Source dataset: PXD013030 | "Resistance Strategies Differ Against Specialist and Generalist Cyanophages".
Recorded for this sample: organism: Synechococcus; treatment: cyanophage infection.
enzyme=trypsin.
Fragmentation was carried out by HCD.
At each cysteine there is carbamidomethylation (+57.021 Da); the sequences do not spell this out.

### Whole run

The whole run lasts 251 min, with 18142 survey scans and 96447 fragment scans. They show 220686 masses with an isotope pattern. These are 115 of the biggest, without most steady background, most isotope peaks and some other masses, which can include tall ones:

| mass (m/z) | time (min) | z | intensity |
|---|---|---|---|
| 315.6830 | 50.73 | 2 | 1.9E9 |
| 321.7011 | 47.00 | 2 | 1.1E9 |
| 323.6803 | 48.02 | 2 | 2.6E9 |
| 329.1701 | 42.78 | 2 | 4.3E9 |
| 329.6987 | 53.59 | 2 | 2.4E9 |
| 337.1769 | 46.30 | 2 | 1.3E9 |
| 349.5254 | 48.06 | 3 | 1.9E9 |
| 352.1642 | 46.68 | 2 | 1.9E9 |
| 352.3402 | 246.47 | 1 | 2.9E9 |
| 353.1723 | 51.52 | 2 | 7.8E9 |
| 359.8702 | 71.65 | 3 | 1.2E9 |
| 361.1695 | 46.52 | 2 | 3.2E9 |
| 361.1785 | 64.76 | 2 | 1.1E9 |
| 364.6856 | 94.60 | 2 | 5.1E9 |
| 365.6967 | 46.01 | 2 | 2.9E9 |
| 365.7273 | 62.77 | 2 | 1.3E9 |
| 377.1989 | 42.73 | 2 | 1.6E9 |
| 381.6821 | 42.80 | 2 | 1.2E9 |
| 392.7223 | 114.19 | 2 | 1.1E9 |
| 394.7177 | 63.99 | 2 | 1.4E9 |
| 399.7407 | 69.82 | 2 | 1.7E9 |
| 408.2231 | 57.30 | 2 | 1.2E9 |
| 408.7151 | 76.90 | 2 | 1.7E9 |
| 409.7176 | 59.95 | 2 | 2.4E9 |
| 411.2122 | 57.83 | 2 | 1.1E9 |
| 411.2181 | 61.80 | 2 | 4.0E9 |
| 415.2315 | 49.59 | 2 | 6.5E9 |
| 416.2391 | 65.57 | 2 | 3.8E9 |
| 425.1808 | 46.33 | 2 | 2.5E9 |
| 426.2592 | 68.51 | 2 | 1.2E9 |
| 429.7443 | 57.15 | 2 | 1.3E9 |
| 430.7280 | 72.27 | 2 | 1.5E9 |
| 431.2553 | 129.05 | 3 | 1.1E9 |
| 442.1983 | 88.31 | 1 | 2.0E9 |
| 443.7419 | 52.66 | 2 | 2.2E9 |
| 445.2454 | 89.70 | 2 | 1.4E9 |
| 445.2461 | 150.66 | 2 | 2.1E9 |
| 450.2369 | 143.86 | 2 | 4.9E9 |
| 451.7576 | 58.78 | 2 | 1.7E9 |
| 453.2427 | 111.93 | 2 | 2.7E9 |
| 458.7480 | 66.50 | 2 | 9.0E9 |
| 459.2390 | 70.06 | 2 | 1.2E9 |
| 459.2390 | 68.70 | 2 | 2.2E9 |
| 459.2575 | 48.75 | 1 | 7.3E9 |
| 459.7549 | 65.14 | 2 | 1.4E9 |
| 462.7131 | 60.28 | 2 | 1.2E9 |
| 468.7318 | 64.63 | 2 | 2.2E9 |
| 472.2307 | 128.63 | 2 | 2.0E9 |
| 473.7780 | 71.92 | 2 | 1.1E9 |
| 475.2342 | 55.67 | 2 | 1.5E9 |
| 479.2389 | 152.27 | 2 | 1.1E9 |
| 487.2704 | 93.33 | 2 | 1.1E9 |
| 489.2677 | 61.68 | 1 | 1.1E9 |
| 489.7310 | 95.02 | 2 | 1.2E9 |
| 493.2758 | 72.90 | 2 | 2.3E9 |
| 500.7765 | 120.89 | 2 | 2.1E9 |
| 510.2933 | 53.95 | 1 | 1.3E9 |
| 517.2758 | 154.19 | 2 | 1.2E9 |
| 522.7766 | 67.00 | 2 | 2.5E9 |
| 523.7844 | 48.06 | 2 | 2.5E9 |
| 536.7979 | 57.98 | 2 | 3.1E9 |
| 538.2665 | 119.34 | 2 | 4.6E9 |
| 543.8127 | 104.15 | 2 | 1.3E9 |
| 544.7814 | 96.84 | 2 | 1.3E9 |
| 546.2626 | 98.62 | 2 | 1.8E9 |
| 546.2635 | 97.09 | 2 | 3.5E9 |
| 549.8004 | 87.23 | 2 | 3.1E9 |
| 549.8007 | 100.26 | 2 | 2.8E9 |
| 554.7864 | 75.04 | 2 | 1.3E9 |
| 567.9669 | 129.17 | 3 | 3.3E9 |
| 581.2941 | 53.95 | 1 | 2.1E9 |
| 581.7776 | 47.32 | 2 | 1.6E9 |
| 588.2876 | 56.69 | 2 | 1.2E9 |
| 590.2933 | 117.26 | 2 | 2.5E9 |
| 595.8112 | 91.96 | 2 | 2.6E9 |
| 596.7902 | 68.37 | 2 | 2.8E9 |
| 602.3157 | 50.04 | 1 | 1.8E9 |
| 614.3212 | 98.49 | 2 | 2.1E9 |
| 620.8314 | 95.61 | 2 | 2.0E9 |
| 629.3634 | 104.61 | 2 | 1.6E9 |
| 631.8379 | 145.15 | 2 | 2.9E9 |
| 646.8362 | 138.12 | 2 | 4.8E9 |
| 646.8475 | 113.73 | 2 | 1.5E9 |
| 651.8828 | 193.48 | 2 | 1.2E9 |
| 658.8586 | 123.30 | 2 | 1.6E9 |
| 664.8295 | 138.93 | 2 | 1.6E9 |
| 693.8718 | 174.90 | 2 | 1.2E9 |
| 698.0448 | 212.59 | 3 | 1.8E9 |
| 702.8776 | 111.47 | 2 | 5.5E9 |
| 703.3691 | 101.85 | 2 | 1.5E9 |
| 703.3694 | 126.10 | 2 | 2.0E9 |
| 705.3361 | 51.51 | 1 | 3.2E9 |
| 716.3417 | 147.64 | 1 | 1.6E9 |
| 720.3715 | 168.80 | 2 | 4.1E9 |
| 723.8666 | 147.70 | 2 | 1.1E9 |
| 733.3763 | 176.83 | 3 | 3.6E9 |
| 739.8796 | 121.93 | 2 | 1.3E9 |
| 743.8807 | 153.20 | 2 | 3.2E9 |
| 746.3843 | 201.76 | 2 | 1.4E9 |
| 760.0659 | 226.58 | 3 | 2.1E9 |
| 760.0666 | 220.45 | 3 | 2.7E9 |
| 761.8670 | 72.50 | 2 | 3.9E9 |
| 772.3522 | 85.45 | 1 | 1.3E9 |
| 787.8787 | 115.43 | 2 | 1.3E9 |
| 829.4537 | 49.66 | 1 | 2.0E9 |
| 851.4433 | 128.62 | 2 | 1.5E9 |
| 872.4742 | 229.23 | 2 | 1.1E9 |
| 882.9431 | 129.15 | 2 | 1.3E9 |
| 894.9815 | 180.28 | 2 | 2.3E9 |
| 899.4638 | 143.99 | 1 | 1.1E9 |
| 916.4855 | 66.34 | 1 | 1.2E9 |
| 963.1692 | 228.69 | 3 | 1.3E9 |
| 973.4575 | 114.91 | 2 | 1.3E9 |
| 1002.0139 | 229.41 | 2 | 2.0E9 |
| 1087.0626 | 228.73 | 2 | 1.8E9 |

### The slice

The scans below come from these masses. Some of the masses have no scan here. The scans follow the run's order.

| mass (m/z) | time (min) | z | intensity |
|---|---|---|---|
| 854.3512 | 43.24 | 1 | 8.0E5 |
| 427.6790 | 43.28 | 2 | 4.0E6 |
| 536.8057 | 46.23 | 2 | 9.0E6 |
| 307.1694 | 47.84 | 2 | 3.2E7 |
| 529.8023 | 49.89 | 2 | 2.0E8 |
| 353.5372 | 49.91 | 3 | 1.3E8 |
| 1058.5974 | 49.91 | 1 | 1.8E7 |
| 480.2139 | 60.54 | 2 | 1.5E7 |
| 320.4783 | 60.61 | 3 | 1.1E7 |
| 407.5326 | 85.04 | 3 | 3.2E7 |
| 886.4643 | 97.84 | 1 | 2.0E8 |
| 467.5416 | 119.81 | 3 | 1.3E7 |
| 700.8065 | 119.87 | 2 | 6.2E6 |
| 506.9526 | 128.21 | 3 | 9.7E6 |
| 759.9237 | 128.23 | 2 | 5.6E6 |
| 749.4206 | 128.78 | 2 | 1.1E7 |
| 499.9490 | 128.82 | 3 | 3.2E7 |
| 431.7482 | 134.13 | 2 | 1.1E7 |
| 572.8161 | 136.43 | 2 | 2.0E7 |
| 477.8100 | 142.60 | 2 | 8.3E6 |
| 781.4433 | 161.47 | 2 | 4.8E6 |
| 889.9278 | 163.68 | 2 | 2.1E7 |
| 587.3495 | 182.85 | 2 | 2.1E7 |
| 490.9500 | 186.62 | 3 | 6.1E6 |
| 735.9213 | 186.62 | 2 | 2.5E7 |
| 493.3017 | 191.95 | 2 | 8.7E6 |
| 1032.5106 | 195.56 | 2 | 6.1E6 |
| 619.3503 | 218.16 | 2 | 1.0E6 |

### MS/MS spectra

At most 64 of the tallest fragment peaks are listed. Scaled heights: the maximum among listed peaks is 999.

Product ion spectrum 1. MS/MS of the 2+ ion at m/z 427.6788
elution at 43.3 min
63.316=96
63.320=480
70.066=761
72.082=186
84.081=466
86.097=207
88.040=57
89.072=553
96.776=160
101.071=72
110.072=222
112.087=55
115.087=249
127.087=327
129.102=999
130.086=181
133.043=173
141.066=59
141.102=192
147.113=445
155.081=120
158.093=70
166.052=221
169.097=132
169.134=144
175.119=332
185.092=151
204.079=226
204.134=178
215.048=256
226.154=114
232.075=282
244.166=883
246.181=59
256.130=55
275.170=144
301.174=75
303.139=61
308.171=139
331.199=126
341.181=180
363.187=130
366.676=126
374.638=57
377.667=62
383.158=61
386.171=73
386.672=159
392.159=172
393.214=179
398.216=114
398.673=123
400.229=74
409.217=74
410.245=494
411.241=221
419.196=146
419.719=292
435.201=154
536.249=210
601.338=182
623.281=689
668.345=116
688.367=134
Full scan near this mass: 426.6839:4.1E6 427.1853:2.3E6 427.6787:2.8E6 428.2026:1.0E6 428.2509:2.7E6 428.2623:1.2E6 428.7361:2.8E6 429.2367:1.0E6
Marked peaks:
m/z 147.113: y1
m/z 204.134: y2
m/z 275.170: y3
m/z 435.201: y4
m/z 536.249: y5
m/z 623.281: y6
m/z 392.159: y7(2+)
m/z 232.075: b2
m/z 129.102: y1-H2O
m/z 130.086: y1-NH3
m/z 303.139: y6-H2O(2+)
m/z 383.158: y7-H2O(2+)
m/z 204.079: a2
m/z 84.081: Imm-K-NH3
m/z 133.043: Imm-C(cam)
Best match: ACSTCAGK
How sure: near certain

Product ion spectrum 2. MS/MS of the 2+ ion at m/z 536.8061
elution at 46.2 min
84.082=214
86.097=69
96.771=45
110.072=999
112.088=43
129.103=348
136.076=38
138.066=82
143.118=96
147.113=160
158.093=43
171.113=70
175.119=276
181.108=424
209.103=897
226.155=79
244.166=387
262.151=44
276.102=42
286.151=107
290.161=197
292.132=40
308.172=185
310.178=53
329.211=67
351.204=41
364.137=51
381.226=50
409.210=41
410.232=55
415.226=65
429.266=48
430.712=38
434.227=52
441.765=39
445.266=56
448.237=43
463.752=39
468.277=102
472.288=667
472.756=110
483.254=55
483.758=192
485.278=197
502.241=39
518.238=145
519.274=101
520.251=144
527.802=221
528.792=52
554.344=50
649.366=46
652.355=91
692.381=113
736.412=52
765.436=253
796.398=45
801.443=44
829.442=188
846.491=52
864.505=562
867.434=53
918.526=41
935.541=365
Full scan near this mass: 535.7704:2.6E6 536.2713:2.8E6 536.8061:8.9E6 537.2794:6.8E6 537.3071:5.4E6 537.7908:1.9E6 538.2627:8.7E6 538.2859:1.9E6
Marked peaks:
m/z 147.113: y1
m/z 244.166: y2
m/z 381.226: y3
m/z 652.355: y5
m/z 765.436: y6
m/z 864.505: y7
m/z 935.541: y8
m/z 468.277: y8(2+)
m/z 209.103: b2
m/z 308.172: b3
m/z 692.381: b6
m/z 829.442: b7
m/z 415.226: b7(2+)
m/z 463.752: b8(2+)
m/z 129.103: y1-H2O
m/z 226.155: y2-H2O
m/z 846.491: y7-H2O
m/z 290.161: b3-H2O
m/z 181.108: a2
m/z 801.443: a7
m/z 527.802: precursor-H2O(2+)
m/z 143.118: internal AV-CO
m/z 171.113: internal AV
m/z 84.082: Imm-K-NH3
m/z 86.097: Imm-L/I
m/z 110.072: Imm-H
m/z 112.088: Imm-R-NH3
Best match: HAVIDRHPK
How sure: near certain

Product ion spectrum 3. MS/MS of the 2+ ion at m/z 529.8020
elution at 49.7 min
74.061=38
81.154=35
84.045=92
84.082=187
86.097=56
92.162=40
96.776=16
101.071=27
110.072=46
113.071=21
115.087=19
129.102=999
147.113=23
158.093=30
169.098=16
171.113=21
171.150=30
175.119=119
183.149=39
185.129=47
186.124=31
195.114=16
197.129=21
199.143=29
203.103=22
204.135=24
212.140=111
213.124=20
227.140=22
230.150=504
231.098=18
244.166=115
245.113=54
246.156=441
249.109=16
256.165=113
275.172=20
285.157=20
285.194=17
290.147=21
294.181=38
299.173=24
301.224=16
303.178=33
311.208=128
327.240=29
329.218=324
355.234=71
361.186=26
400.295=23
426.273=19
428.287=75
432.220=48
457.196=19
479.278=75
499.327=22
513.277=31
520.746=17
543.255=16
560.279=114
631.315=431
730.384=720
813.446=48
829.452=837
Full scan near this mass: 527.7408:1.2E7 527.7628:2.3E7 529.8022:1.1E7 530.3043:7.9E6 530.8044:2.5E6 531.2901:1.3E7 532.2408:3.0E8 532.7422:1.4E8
Marked peaks:
m/z 175.119: y1
m/z 246.156: y2
m/z 361.186: y3
m/z 432.220: y4
m/z 560.279: y5
m/z 631.315: y6
m/z 730.384: y7
m/z 829.452: y8
m/z 479.278: y9(2+)
m/z 230.150: b2
m/z 329.218: b3
m/z 428.287: b4
m/z 499.327: b5
m/z 813.446: b8
m/z 158.093: y1-NH3
m/z 543.255: y5-NH3
m/z 212.140: b2-H2O
m/z 213.124: b2-NH3
m/z 311.208: b3-H2O
m/z 74.061: a1
m/z 301.224: a3
m/z 400.295: a4
m/z 171.113: internal VA
m/z 171.150: internal VV-CO
m/z 199.143: internal VV
m/z 299.173: internal VAQ
m/z 327.240: internal KVV
m/z 84.045: Imm-Q-NH3
m/z 84.082: Imm-K-NH3
m/z 101.071: Imm-Q
Best match: TKVVAQADAR
How sure: near certain

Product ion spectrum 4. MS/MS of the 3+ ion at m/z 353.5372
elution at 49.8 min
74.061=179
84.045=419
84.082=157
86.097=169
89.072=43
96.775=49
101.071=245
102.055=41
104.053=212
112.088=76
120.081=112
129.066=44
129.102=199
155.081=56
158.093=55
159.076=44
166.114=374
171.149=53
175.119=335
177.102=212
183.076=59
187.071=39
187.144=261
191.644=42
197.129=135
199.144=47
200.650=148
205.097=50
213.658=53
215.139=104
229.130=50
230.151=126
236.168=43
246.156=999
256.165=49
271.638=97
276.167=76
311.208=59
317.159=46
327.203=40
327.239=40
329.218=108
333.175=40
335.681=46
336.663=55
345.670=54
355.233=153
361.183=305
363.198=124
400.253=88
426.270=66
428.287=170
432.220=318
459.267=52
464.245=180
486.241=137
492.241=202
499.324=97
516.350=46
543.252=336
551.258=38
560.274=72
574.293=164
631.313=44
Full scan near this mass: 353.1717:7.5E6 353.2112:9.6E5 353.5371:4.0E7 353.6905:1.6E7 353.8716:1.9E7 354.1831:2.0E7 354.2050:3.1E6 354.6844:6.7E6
Same neutral mass as scan 3, at another charge and at about the same time. The peaks in common include scan 3's b4, b5, y1, y2, y3, y4, y5 and y6.
Marked peaks:
m/z 175.119: y1
m/z 246.156: y2
m/z 361.183: y3
m/z 432.220: y4
m/z 560.274: y5
m/z 631.313: y6
m/z 230.151: b2
m/z 329.218: b3
m/z 428.287: b4
m/z 499.324: b5
m/z 158.093: y1-NH3
m/z 229.130: y2-NH3
m/z 543.252: y5-NH3
m/z 271.638: y5-H2O(2+)
m/z 311.208: b3-H2O
m/z 74.061: a1
m/z 327.239: internal KVV
m/z 84.045: Imm-Q-NH3
m/z 84.082: Imm-K-NH3
m/z 101.071: Imm-Q
m/z 112.088: Imm-R-NH3
Best match: TKVVAQADAR
How sure: near certain

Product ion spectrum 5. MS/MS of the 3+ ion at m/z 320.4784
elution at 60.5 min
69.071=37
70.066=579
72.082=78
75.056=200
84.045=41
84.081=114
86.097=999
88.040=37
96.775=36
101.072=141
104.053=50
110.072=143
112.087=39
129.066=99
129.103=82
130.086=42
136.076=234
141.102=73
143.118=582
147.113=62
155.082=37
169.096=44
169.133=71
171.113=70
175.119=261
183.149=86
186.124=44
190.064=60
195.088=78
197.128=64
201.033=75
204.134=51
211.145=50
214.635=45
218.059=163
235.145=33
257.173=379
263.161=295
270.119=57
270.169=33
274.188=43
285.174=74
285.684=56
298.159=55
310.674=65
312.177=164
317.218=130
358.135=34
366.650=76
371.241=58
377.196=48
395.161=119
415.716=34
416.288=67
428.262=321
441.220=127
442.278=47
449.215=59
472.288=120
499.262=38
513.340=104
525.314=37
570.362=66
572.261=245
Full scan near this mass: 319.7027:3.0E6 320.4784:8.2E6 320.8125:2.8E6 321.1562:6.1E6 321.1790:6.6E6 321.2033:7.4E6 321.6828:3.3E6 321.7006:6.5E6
Marked peaks:
m/z 175.119: y1
m/z 312.177: y2
m/z 441.220: y3
m/z 572.261: y4
m/z 366.650: y5(2+)
m/z 395.161: y6(2+)
m/z 171.113: b2
m/z 358.135: y5-NH3(2+)
m/z 143.118: a2
m/z 84.045: Imm-E-H2O
m/z 86.097: Imm-L/I
m/z 104.053: Imm-M
m/z 110.072: Imm-H
m/z 112.087: Imm-R-NH3
Best match: GLGCMEHR
How sure: near certain

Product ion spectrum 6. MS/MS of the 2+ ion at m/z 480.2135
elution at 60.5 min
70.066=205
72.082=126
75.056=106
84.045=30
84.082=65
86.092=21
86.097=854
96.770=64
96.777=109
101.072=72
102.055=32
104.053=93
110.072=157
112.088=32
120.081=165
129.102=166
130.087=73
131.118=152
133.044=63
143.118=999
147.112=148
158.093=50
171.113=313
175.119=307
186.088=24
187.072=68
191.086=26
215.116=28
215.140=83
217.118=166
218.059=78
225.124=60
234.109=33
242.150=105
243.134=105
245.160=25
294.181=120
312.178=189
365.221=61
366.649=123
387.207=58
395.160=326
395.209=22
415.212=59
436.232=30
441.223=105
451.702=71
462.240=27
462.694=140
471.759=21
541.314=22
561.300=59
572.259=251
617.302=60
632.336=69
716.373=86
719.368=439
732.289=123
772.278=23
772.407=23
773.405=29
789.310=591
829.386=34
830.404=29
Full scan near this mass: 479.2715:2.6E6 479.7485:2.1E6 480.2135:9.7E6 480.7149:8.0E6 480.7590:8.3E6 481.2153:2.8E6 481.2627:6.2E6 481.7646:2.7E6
Same neutral mass as scan 5, at another charge and at about the same time. Shared peaks include that scan's b2, y1, y2, y3, y4, y5(2+) and y6(2+).
Marked peaks:
m/z 175.119: y1
m/z 312.178: y2
m/z 441.223: y3
m/z 572.259: y4
m/z 732.289: y5
m/z 366.649: y5(2+)
m/z 789.310: y6
m/z 395.160: y6(2+)
m/z 451.702: y7(2+)
m/z 171.113: b2
m/z 158.093: y1-NH3
m/z 143.118: a2
m/z 218.059: internal GC
m/z 84.045: Imm-E-H2O
m/z 86.097: Imm-L/I
m/z 102.055: Imm-E
m/z 104.053: Imm-M
m/z 110.072: Imm-H
m/z 112.088: Imm-R-NH3
m/z 133.044: Imm-C(cam)
Best match: GLGCMEHR
How sure: near certain

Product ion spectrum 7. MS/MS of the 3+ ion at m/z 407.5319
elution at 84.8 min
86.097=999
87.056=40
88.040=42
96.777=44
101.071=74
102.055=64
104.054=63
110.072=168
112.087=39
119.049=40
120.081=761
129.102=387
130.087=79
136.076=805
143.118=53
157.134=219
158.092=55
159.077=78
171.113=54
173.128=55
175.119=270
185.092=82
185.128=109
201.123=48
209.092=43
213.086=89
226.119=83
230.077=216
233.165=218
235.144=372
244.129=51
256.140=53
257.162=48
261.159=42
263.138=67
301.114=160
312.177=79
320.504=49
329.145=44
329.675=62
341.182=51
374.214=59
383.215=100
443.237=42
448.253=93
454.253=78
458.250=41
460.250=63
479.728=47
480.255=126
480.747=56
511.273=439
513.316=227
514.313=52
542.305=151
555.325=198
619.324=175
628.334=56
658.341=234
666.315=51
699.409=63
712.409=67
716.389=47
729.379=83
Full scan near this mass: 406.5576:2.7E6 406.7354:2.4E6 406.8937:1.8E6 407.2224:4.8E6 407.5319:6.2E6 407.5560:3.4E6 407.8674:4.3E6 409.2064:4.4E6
Marked peaks:
m/z 175.119: y1
m/z 312.177: y2
m/z 383.215: y3
m/z 454.253: y4
m/z 511.273: y5
m/z 256.140: y5(2+)
m/z 658.341: y6
m/z 329.675: y6(2+)
m/z 729.379: y7
m/z 479.728: y9(2+)
m/z 263.138: b2
m/z 158.092: y1-NH3
m/z 235.144: a2
m/z 230.077: internal ND
m/z 301.114: internal NDA
m/z 329.145: internal VND
m/z 87.056: Imm-N
m/z 88.040: Imm-D
m/z 110.072: Imm-H
m/z 112.087: Imm-R-NH3
m/z 120.081: Imm-F
m/z 136.076: Imm-Y
Best match: YVNDAFGAAHR
How sure: near certain

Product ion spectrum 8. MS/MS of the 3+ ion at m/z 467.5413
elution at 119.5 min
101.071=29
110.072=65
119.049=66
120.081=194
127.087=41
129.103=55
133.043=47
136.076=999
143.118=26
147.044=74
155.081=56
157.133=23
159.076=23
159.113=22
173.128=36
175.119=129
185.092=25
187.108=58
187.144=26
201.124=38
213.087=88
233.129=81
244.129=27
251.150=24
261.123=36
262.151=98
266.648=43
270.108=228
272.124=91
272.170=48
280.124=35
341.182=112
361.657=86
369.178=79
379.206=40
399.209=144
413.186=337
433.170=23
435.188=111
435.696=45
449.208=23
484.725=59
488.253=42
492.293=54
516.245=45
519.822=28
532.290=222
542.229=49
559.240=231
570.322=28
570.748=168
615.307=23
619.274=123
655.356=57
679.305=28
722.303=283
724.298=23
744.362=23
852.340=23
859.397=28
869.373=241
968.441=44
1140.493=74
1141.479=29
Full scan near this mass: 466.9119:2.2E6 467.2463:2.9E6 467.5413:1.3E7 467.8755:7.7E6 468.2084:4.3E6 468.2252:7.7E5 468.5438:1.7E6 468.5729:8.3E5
Marked peaks:
m/z 175.119: y1
m/z 262.151: y2
m/z 399.209: y3
m/z 559.240: y4
m/z 280.124: y4(2+)
m/z 722.303: y5
m/z 361.657: y5(2+)
m/z 869.373: y6
m/z 435.188: y6(2+)
m/z 968.441: y7
m/z 484.725: y7(2+)
m/z 542.229: y8(2+)
m/z 1140.493: y9
m/z 570.748: y9(2+)
m/z 619.274: y10(2+)
m/z 413.186: y10(3+)
m/z 261.123: b2
m/z 433.170: b4
m/z 679.305: b6
m/z 852.340: y6-NH3
m/z 233.129: a2
m/z 127.087: internal PG-CO
m/z 155.081: internal PG
m/z 270.108: internal PGD
m/z 272.124: internal GDV
m/z 369.178: internal PGDV
m/z 516.245: internal PGDVF
m/z 110.072: Imm-H
m/z 120.081: Imm-F
m/z 133.043: Imm-C(cam)
m/z 136.076: Imm-Y
Best match: YPGDVFYCHSR
How sure: near certain

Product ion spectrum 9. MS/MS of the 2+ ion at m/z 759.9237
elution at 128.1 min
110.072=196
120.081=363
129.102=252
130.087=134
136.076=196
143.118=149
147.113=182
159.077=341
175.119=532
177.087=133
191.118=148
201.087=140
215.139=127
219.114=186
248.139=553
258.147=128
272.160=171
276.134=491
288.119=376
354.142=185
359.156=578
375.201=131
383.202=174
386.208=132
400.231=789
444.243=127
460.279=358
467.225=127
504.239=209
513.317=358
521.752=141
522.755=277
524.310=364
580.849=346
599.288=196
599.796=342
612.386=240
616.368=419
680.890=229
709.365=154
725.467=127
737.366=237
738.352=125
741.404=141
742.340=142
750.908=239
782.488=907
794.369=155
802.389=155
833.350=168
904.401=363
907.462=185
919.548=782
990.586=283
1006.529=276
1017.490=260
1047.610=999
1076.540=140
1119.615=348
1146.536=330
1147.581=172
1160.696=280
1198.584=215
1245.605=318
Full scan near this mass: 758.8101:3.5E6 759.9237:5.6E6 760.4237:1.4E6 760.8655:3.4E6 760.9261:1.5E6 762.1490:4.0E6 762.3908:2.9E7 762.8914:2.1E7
Marked peaks: none made
Best match: no confident match

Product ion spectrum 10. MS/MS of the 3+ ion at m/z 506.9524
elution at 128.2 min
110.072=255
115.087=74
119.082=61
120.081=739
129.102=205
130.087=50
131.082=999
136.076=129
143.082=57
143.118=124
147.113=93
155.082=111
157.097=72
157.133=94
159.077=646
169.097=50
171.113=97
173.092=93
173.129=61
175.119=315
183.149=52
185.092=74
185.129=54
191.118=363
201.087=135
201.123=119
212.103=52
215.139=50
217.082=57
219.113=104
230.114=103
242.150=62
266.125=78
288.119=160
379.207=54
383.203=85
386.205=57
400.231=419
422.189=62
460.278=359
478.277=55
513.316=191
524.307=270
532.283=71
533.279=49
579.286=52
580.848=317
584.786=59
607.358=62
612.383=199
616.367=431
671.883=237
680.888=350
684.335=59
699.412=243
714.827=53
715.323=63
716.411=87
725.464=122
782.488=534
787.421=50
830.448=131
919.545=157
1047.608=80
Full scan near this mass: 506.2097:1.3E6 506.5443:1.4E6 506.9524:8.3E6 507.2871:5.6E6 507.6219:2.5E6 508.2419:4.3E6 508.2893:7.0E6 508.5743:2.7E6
Marked peaks: none made
Best match: unassigned

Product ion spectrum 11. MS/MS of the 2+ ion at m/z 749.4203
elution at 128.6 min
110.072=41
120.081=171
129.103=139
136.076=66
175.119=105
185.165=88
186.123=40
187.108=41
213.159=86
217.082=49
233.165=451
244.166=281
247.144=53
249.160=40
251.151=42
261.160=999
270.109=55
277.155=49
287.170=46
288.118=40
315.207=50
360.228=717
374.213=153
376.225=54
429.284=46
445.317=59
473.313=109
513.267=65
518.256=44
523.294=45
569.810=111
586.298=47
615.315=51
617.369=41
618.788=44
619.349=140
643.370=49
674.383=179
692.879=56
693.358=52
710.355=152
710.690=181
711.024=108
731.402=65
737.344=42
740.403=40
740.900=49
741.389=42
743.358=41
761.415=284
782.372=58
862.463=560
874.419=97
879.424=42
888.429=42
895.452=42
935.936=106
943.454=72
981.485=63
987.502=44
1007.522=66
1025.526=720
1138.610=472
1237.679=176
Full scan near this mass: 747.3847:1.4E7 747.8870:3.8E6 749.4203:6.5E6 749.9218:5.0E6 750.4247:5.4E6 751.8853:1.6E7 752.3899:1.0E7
Marked peaks:
m/z 244.166: y2
m/z 429.284: y4
m/z 674.383: y7
m/z 761.415: y8
m/z 862.463: y9
m/z 1025.526: y10
m/z 513.267: y10(2+)
m/z 1138.610: y11
m/z 569.810: y11(2+)
m/z 1237.679: y12
m/z 619.349: y12(2+)
m/z 692.879: y13(2+)
m/z 261.160: b2
m/z 360.228: b3
m/z 473.313: b4
m/z 129.103: y1-H2O
m/z 1007.522: y10-H2O
m/z 233.165: a2
m/z 445.317: a4
m/z 740.900: precursor-NH3(2+)
m/z 185.165: internal VL-CO
m/z 186.123: internal GK
m/z 213.159: internal VL
m/z 247.144: internal FV
m/z 249.160: internal LY-CO
m/z 277.155: internal LY
m/z 287.170: internal TGK
m/z 376.225: internal VLY
m/z 523.294: internal FVLY
m/z 120.081: Imm-F
m/z 136.076: Imm-Y
Best match: LFVLYTSGSTGKPK
How sure: near certain

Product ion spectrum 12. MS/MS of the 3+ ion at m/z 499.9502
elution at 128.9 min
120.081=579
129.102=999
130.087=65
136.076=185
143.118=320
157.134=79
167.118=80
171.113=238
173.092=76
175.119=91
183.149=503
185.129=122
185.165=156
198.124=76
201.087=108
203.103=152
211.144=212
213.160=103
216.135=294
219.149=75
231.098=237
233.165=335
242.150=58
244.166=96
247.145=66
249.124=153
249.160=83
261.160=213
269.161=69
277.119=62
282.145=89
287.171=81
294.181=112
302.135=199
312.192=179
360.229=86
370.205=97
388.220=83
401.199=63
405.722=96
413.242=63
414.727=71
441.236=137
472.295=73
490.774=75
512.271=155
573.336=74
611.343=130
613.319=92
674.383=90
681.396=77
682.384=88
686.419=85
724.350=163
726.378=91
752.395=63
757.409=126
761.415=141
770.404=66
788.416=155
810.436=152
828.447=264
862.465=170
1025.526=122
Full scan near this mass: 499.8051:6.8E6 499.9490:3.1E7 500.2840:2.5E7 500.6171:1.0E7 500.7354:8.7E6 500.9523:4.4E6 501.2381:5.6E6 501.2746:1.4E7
Same neutral mass as scan 11, in a different charge state and at about the same time. Shared peaks include scan 11's b2, b3, y2, y7, y8, y9 and y10.
Marked peaks:
m/z 244.166: y2
m/z 674.383: y7
m/z 761.415: y8
m/z 862.465: y9
m/z 1025.526: y10
m/z 261.160: b2
m/z 360.229: b3
m/z 129.102: y1-H2O
m/z 130.087: y1-NH3
m/z 233.165: a2
m/z 269.161: internal TGK-H2O
m/z 287.171: internal TGK
m/z 120.081: Imm-F
m/z 136.076: Imm-Y
Best match: LFVLYTSGSTGKPK
How sure: near certain

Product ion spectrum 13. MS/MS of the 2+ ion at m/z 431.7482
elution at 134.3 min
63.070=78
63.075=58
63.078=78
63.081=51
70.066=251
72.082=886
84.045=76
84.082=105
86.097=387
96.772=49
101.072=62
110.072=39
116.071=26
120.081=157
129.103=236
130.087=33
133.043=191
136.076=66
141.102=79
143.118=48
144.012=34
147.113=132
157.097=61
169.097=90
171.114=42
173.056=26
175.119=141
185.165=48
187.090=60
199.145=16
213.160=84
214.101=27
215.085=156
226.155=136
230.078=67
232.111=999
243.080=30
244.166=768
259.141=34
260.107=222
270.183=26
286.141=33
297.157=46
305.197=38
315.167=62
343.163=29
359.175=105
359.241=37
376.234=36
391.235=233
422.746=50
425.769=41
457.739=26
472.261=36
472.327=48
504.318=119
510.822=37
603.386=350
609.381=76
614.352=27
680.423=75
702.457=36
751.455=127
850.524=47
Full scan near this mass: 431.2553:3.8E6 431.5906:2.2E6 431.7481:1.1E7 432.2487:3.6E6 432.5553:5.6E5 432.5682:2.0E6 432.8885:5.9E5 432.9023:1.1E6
Marked peaks:
m/z 147.113: y1
m/z 244.166: y2
m/z 391.235: y3
m/z 504.318: y4
m/z 603.386: y5
m/z 702.457: y6
m/z 260.107: b2
m/z 359.175: b3
m/z 472.261: b4
m/z 129.103: y1-H2O
m/z 130.087: y1-NH3
m/z 226.155: y2-H2O
m/z 133.043: a1
m/z 232.111: a2
m/z 422.746: precursor-H2O(2+)
m/z 185.165: internal VL-CO
m/z 199.145: internal VV
m/z 213.160: internal VL
m/z 70.066: Imm-P
m/z 72.082: Imm-V
m/z 84.082: Imm-K-NH3
m/z 86.097: Imm-L/I
m/z 120.081: Imm-F
Best match: CVVLFPK
How sure: near certain

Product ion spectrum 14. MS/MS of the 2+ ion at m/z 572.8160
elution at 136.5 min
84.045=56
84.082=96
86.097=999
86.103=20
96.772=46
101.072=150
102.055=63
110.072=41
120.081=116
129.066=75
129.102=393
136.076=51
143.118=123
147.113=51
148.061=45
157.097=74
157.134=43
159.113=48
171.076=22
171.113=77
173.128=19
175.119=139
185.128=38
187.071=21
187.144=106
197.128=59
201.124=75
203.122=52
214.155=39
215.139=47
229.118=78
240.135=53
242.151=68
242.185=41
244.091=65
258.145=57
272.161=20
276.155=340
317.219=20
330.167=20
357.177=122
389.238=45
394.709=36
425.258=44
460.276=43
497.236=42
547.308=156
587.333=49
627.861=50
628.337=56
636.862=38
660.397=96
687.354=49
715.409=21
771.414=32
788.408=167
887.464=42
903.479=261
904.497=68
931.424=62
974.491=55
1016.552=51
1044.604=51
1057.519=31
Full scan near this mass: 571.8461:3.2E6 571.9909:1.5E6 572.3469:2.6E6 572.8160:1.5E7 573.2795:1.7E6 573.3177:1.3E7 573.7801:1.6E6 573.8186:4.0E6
Marked peaks:
m/z 148.061: y1
m/z 276.155: y2
m/z 389.238: y3
m/z 460.276: y4
m/z 547.308: y5
m/z 660.397: y6
m/z 903.479: y8
m/z 1016.552: y9
m/z 129.066: b2
m/z 242.151: b3
m/z 357.177: b4
m/z 258.145: y2-H2O
m/z 101.072: a2
m/z 214.155: a3
m/z 157.134: internal AI-CO
m/z 173.128: internal LS-CO
m/z 185.128: internal AI
m/z 201.124: internal LS
m/z 229.118: internal ID
m/z 242.185: internal LK
m/z 244.091: internal DQ
m/z 272.161: internal LSA
m/z 84.045: Imm-E-H2O
m/z 84.082: Imm-K-NH3
m/z 86.097: Imm-L/I
m/z 102.055: Imm-E
Best match: GAIDQLSALKE
How sure: near certain

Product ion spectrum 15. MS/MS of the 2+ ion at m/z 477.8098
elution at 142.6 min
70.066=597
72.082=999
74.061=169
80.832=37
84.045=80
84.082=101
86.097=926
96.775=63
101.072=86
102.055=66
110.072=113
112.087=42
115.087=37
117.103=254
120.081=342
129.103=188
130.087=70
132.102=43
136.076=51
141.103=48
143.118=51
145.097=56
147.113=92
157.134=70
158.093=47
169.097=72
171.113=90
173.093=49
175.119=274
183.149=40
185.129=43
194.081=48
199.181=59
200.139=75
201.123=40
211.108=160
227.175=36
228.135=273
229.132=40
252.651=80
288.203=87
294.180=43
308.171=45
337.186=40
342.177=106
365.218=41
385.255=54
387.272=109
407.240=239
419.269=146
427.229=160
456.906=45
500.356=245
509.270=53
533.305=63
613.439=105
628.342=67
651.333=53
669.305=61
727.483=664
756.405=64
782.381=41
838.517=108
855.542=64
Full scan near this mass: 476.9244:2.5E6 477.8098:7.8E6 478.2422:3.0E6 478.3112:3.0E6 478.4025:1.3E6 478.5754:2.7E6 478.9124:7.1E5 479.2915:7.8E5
Marked peaks:
m/z 175.119: y1
m/z 288.203: y2
m/z 387.272: y3
m/z 500.356: y4
m/z 613.439: y5
m/z 727.483: y6
m/z 855.542: y7
m/z 228.135: b2
m/z 342.177: b3
m/z 158.093: y1-NH3
m/z 838.517: y7-NH3
m/z 211.108: b2-NH3
m/z 200.139: a2
m/z 199.181: internal IL-CO
m/z 227.175: internal IL
m/z 72.082: Imm-V
m/z 84.045: Imm-Q-NH3
m/z 86.097: Imm-L/I
m/z 101.072: Imm-Q
m/z 112.087: Imm-R-NH3
Best match: VQNILVLR
How sure: near certain

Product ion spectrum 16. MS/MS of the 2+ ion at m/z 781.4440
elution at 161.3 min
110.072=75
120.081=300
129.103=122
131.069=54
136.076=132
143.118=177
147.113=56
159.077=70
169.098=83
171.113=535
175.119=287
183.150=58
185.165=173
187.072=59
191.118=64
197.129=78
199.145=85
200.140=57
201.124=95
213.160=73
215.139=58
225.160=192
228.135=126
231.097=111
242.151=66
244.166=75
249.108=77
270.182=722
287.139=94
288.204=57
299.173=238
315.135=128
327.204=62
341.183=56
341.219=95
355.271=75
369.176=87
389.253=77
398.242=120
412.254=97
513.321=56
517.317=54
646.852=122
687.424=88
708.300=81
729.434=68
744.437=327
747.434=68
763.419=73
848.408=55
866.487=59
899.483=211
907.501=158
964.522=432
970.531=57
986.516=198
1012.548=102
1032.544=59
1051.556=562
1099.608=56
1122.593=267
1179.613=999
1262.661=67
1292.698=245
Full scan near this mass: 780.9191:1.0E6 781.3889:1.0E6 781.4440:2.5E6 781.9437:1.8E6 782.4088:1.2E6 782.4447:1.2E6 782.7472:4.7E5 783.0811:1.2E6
Marked peaks:
m/z 175.119: y1
m/z 288.204: y2
m/z 389.253: y3
m/z 744.437: y7
m/z 907.501: y8
m/z 964.522: y9
m/z 1051.556: y10
m/z 1122.593: y11
m/z 1179.613: y12
m/z 1292.698: y13
m/z 646.852: y13(2+)
m/z 171.113: b2
m/z 270.182: b3
m/z 143.118: a2
m/z 159.077: internal AS
m/z 185.165: internal VI-CO
m/z 197.129: internal TL-H2O
m/z 213.160: internal VI
m/z 215.139: internal TL
m/z 228.135: internal GGL
m/z 242.151: internal LQ
m/z 299.173: internal GLQ
m/z 341.219: internal AVIG
m/z 136.076: Imm-Y
Best match: VAVIGASGYGGLQTLR
How sure: very likely
Alternatives: VAVIGASGYGGLQTIR (long shot)

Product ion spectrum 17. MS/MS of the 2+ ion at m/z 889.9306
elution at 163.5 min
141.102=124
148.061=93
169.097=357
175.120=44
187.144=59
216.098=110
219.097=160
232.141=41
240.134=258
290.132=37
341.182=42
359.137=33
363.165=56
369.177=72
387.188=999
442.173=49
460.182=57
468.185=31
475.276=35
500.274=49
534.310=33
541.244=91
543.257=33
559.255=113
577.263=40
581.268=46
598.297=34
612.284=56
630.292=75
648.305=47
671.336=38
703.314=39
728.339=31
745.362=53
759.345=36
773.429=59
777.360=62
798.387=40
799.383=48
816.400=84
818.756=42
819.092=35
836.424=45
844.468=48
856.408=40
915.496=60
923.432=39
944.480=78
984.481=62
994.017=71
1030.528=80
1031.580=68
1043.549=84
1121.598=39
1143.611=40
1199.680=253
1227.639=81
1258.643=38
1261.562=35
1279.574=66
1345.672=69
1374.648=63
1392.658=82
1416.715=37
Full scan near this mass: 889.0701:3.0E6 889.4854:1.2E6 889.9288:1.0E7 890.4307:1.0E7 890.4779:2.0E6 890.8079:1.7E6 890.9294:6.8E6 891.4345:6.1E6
Marked peaks:
m/z 175.120: y1
m/z 232.141: y2
m/z 773.429: y7
m/z 844.468: y8
m/z 915.496: y9
m/z 1030.528: y10
m/z 1143.611: y11
m/z 1258.643: y12
m/z 1345.672: y13
m/z 1416.715: y14
m/z 216.098: b2
m/z 363.165: b3
Best match: SQFASDLDAATQAQLGR
How sure: very likely

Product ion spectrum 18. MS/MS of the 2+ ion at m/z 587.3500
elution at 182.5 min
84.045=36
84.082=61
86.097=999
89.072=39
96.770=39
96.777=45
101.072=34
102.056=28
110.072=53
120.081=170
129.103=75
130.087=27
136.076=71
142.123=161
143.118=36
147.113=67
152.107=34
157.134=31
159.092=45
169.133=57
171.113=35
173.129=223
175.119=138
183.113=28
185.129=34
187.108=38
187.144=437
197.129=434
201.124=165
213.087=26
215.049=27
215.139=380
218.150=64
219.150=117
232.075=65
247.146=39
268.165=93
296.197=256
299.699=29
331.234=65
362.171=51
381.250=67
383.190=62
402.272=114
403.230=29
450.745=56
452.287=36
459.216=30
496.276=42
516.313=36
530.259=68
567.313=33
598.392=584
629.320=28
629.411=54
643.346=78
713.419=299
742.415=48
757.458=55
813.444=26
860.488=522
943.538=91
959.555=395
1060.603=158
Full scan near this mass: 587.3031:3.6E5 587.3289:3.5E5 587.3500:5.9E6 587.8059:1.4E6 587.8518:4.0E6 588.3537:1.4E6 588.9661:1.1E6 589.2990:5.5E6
Marked peaks: none made
Best match: no confident match

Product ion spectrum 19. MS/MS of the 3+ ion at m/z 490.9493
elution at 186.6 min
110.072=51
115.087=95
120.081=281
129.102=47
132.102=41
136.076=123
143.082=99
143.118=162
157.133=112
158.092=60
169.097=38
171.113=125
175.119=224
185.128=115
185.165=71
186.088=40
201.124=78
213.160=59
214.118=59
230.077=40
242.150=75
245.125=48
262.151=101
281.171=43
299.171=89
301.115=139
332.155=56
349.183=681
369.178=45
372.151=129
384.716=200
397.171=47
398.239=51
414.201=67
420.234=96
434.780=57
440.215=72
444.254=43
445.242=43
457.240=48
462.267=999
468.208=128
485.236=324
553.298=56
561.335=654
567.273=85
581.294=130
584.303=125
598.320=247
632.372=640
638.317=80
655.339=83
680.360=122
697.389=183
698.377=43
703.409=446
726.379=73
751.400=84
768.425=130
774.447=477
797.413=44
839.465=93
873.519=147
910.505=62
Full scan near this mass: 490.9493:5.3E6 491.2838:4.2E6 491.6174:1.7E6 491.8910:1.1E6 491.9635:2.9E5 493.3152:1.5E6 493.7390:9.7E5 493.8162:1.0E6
Marked peaks:
m/z 175.119: y1
m/z 262.151: y2
m/z 349.183: y3
m/z 462.267: y4
m/z 561.335: y5
m/z 281.171: y5(2+)
m/z 632.372: y6
m/z 703.409: y7
m/z 774.447: y8
m/z 873.519: y9
m/z 185.128: b2
m/z 414.201: b4
m/z 485.236: b5
m/z 598.320: b6
m/z 697.389: b7
m/z 768.425: b8
m/z 839.465: b9
m/z 910.505: b10
m/z 158.092: y1-NH3
m/z 245.125: y2-NH3
m/z 332.155: y3-NH3
m/z 444.254: y4-H2O
m/z 445.242: y4-NH3
m/z 397.171: b4-NH3
m/z 468.208: b5-NH3
m/z 581.294: b6-NH3
m/z 680.360: b7-NH3
m/z 751.400: b8-NH3
m/z 157.133: a2
m/z 457.240: a5
m/z 115.087: internal AA-CO
m/z 143.082: internal AA
m/z 143.118: internal VA-CO
m/z 171.113: internal VA
m/z 185.165: internal LV-CO
m/z 186.088: internal NA
m/z 201.124: internal LS
m/z 213.160: internal LV
m/z 214.118: internal AAA
m/z 230.077: internal DN
m/z 242.150: internal VAA
m/z 299.171: internal NAL
m/z 301.115: internal ADN
m/z 372.151: internal ADNA
m/z 398.239: internal NALV
Best match: IADNALVAAAVLSSR
How sure: near certain

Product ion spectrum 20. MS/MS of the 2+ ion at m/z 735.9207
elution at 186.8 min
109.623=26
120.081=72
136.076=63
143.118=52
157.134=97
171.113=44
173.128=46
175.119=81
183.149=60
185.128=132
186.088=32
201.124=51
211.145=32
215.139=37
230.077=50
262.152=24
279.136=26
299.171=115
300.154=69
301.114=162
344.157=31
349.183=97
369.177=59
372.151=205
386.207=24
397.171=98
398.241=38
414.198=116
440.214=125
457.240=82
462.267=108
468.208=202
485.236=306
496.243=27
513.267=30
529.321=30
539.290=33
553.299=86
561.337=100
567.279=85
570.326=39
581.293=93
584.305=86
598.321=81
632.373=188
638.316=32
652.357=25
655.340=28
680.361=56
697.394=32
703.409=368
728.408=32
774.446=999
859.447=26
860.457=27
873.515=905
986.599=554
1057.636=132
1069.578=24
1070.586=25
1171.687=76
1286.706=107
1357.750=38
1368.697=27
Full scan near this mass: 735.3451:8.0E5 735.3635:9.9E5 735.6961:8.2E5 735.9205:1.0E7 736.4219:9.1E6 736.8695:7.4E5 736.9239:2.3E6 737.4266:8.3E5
The same neutral mass as scan 19, in a different charge state and at about the same time. The peaks in common include scan 19's y2, y3, y4, y5, y6, y7, y8 and y9.
Marked peaks:
m/z 175.119: y1
m/z 262.152: y2
m/z 349.183: y3
m/z 462.267: y4
m/z 561.337: y5
m/z 632.373: y6
m/z 703.409: y7
m/z 774.446: y8
m/z 873.515: y9
m/z 986.599: y10
m/z 1057.636: y11
m/z 529.321: y11(2+)
m/z 1171.687: y12
m/z 1286.706: y13
m/z 1357.750: y14
m/z 185.128: b2
m/z 300.154: b3
m/z 414.198: b4
m/z 485.236: b5
m/z 598.321: b6
m/z 697.394: b7
m/z 397.171: b4-NH3
m/z 468.208: b5-NH3
m/z 581.293: b6-NH3
m/z 680.361: b7-NH3
m/z 157.134: a2
m/z 457.240: a5
m/z 570.326: a6
m/z 143.118: internal VA-CO
m/z 171.113: internal VA
m/z 173.128: internal LS-CO
m/z 186.088: internal NA
m/z 201.124: internal LS
m/z 230.077: internal DN
m/z 299.171: internal NAL
m/z 301.114: internal ADN
m/z 372.151: internal ADNA
m/z 398.241: internal NALV
Best match: IADNALVAAAVLSSR
How sure: near certain

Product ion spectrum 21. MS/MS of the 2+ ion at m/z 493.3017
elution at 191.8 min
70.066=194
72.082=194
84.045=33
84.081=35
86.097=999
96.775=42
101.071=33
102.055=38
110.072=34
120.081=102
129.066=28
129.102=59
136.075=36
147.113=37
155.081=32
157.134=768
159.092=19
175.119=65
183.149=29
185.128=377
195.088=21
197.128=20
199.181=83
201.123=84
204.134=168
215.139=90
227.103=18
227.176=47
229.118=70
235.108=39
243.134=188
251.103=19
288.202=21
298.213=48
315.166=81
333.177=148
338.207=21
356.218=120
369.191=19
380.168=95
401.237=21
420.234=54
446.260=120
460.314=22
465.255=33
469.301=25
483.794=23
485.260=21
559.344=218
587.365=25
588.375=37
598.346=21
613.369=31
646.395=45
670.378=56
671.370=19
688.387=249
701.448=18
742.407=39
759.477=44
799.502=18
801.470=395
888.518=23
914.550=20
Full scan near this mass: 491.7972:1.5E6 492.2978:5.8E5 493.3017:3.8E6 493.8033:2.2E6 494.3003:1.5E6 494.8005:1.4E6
Marked peaks:
m/z 147.113: y1
m/z 204.134: y2
m/z 333.177: y3
m/z 446.260: y4
m/z 559.344: y5
m/z 688.387: y6
m/z 801.470: y7
m/z 401.237: y7(2+)
m/z 914.550: y8
m/z 185.128: b2
m/z 298.213: b3
m/z 129.102: y1-H2O
m/z 315.166: y3-H2O
m/z 670.378: y6-H2O
m/z 157.134: a2
m/z 199.181: internal LL-CO
m/z 215.139: internal LE-CO
m/z 227.176: internal LL
m/z 243.134: internal LE
m/z 338.207: internal LLE-H2O
m/z 356.218: internal LLE
m/z 469.301: internal LLEL
m/z 485.260: internal ELLE
m/z 84.045: Imm-E-H2O
m/z 84.081: Imm-K-NH3
m/z 86.097: Imm-L/I
m/z 102.055: Imm-E
Best match: ALLELLEGK
How sure: near certain

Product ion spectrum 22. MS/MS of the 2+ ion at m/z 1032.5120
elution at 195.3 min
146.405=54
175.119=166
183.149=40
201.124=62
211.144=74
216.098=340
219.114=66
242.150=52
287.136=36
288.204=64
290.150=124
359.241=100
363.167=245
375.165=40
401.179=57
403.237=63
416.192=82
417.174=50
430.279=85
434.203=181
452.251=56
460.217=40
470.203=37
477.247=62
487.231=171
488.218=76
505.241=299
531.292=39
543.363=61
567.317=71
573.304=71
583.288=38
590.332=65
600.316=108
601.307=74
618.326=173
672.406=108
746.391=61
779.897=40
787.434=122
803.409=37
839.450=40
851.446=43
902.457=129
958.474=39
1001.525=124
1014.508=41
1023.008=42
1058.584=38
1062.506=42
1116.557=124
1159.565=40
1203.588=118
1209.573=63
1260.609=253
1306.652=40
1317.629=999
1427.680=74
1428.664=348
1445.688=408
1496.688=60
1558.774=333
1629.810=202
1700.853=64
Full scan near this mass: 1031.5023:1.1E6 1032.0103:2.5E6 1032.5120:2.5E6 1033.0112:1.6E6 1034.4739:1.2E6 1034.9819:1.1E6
Marked peaks:
m/z 175.119: y1
m/z 288.204: y2
m/z 359.241: y3
m/z 430.279: y4
m/z 543.363: y5
m/z 672.406: y6
m/z 787.434: y7
m/z 902.457: y8
m/z 1001.525: y9
m/z 1116.557: y10
m/z 1203.588: y11
m/z 1260.609: y12
m/z 1317.629: y13
m/z 216.098: b2
m/z 363.167: b3
m/z 434.203: b4
m/z 505.241: b5
m/z 618.326: b6
m/z 1428.664: y14-H2O
m/z 416.192: b4-H2O
m/z 417.174: b4-NH3
m/z 487.231: b5-H2O
m/z 488.218: b5-NH3
m/z 600.316: b6-H2O
m/z 477.247: a5
m/z 590.332: a6
m/z 219.114: internal FA
m/z 290.150: internal FAA
m/z 403.237: internal FAAL
Best match: SQFAALEGGSDVDDELAALR
How sure: very likely

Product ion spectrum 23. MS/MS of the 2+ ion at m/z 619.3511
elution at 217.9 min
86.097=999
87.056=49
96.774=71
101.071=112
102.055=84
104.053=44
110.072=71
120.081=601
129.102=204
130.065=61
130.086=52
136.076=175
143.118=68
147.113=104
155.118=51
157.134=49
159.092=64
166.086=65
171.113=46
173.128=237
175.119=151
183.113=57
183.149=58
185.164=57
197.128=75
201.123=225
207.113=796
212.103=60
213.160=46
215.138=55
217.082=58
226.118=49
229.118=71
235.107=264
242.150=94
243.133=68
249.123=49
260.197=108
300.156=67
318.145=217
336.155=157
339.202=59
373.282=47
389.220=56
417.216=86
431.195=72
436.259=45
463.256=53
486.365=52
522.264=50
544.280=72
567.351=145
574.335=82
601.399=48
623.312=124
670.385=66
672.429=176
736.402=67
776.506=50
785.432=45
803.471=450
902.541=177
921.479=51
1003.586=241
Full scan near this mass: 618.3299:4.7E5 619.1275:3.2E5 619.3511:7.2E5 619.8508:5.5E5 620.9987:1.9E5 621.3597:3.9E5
Marked peaks:
m/z 147.113: y1
m/z 260.197: y2
m/z 373.282: y3
m/z 486.365: y4
m/z 672.429: y6
m/z 803.471: y7
m/z 902.541: y8
m/z 1003.586: y9
m/z 235.107: b2
m/z 336.155: b3
m/z 129.102: y1-H2O
m/z 130.086: y1-NH3
m/z 318.145: b3-H2O
m/z 417.216: b4-H2O
m/z 207.113: a2
m/z 173.128: internal TV-CO
m/z 183.113: internal TV-H2O
m/z 201.123: internal TV
m/z 229.118: internal DL
m/z 249.123: internal FT
m/z 300.156: internal ADL
m/z 431.195: internal MADL
m/z 86.097: Imm-L/I
m/z 104.053: Imm-M
m/z 120.081: Imm-F
Best match: SFTVMADLILK
How sure: near certain

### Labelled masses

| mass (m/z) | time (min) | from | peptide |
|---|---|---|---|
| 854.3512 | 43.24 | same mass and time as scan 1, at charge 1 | ACSTCAGK |
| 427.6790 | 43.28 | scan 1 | ACSTCAGK |
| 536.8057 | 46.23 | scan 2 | HAVIDRHPK |
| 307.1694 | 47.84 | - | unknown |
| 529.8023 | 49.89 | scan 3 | TKVVAQADAR |
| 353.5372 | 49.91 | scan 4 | TKVVAQADAR |
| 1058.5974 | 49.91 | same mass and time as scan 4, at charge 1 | TKVVAQADAR |
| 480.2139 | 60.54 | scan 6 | GLGCMEHR |
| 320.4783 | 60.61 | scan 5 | GLGCMEHR |
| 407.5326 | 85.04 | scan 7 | YVNDAFGAAHR |
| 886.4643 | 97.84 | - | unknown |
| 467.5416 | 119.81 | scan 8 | YPGDVFYCHSR |
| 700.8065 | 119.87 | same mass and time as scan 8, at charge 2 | YPGDVFYCHSR |
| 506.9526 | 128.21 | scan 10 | unknown |
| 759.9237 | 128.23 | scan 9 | unknown |
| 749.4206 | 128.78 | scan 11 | LFVLYTSGSTGKPK |
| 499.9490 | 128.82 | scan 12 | LFVLYTSGSTGKPK |
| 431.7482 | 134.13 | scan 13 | CVVLFPK |
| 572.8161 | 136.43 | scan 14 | GAIDQLSALKE |
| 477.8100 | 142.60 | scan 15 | VQNILVLR |
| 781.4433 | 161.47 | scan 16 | VAVIGASGYGGLQTLR |
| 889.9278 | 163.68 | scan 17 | SQFASDLDAATQAQLGR |
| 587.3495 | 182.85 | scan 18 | unknown |
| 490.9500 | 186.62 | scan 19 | IADNALVAAAVLSSR |
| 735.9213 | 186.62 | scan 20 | IADNALVAAAVLSSR |
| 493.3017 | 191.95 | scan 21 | ALLELLEGK |
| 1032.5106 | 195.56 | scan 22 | SQFAALEGGSDVDDELAALR |
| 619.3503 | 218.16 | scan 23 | SFTVMADLILK |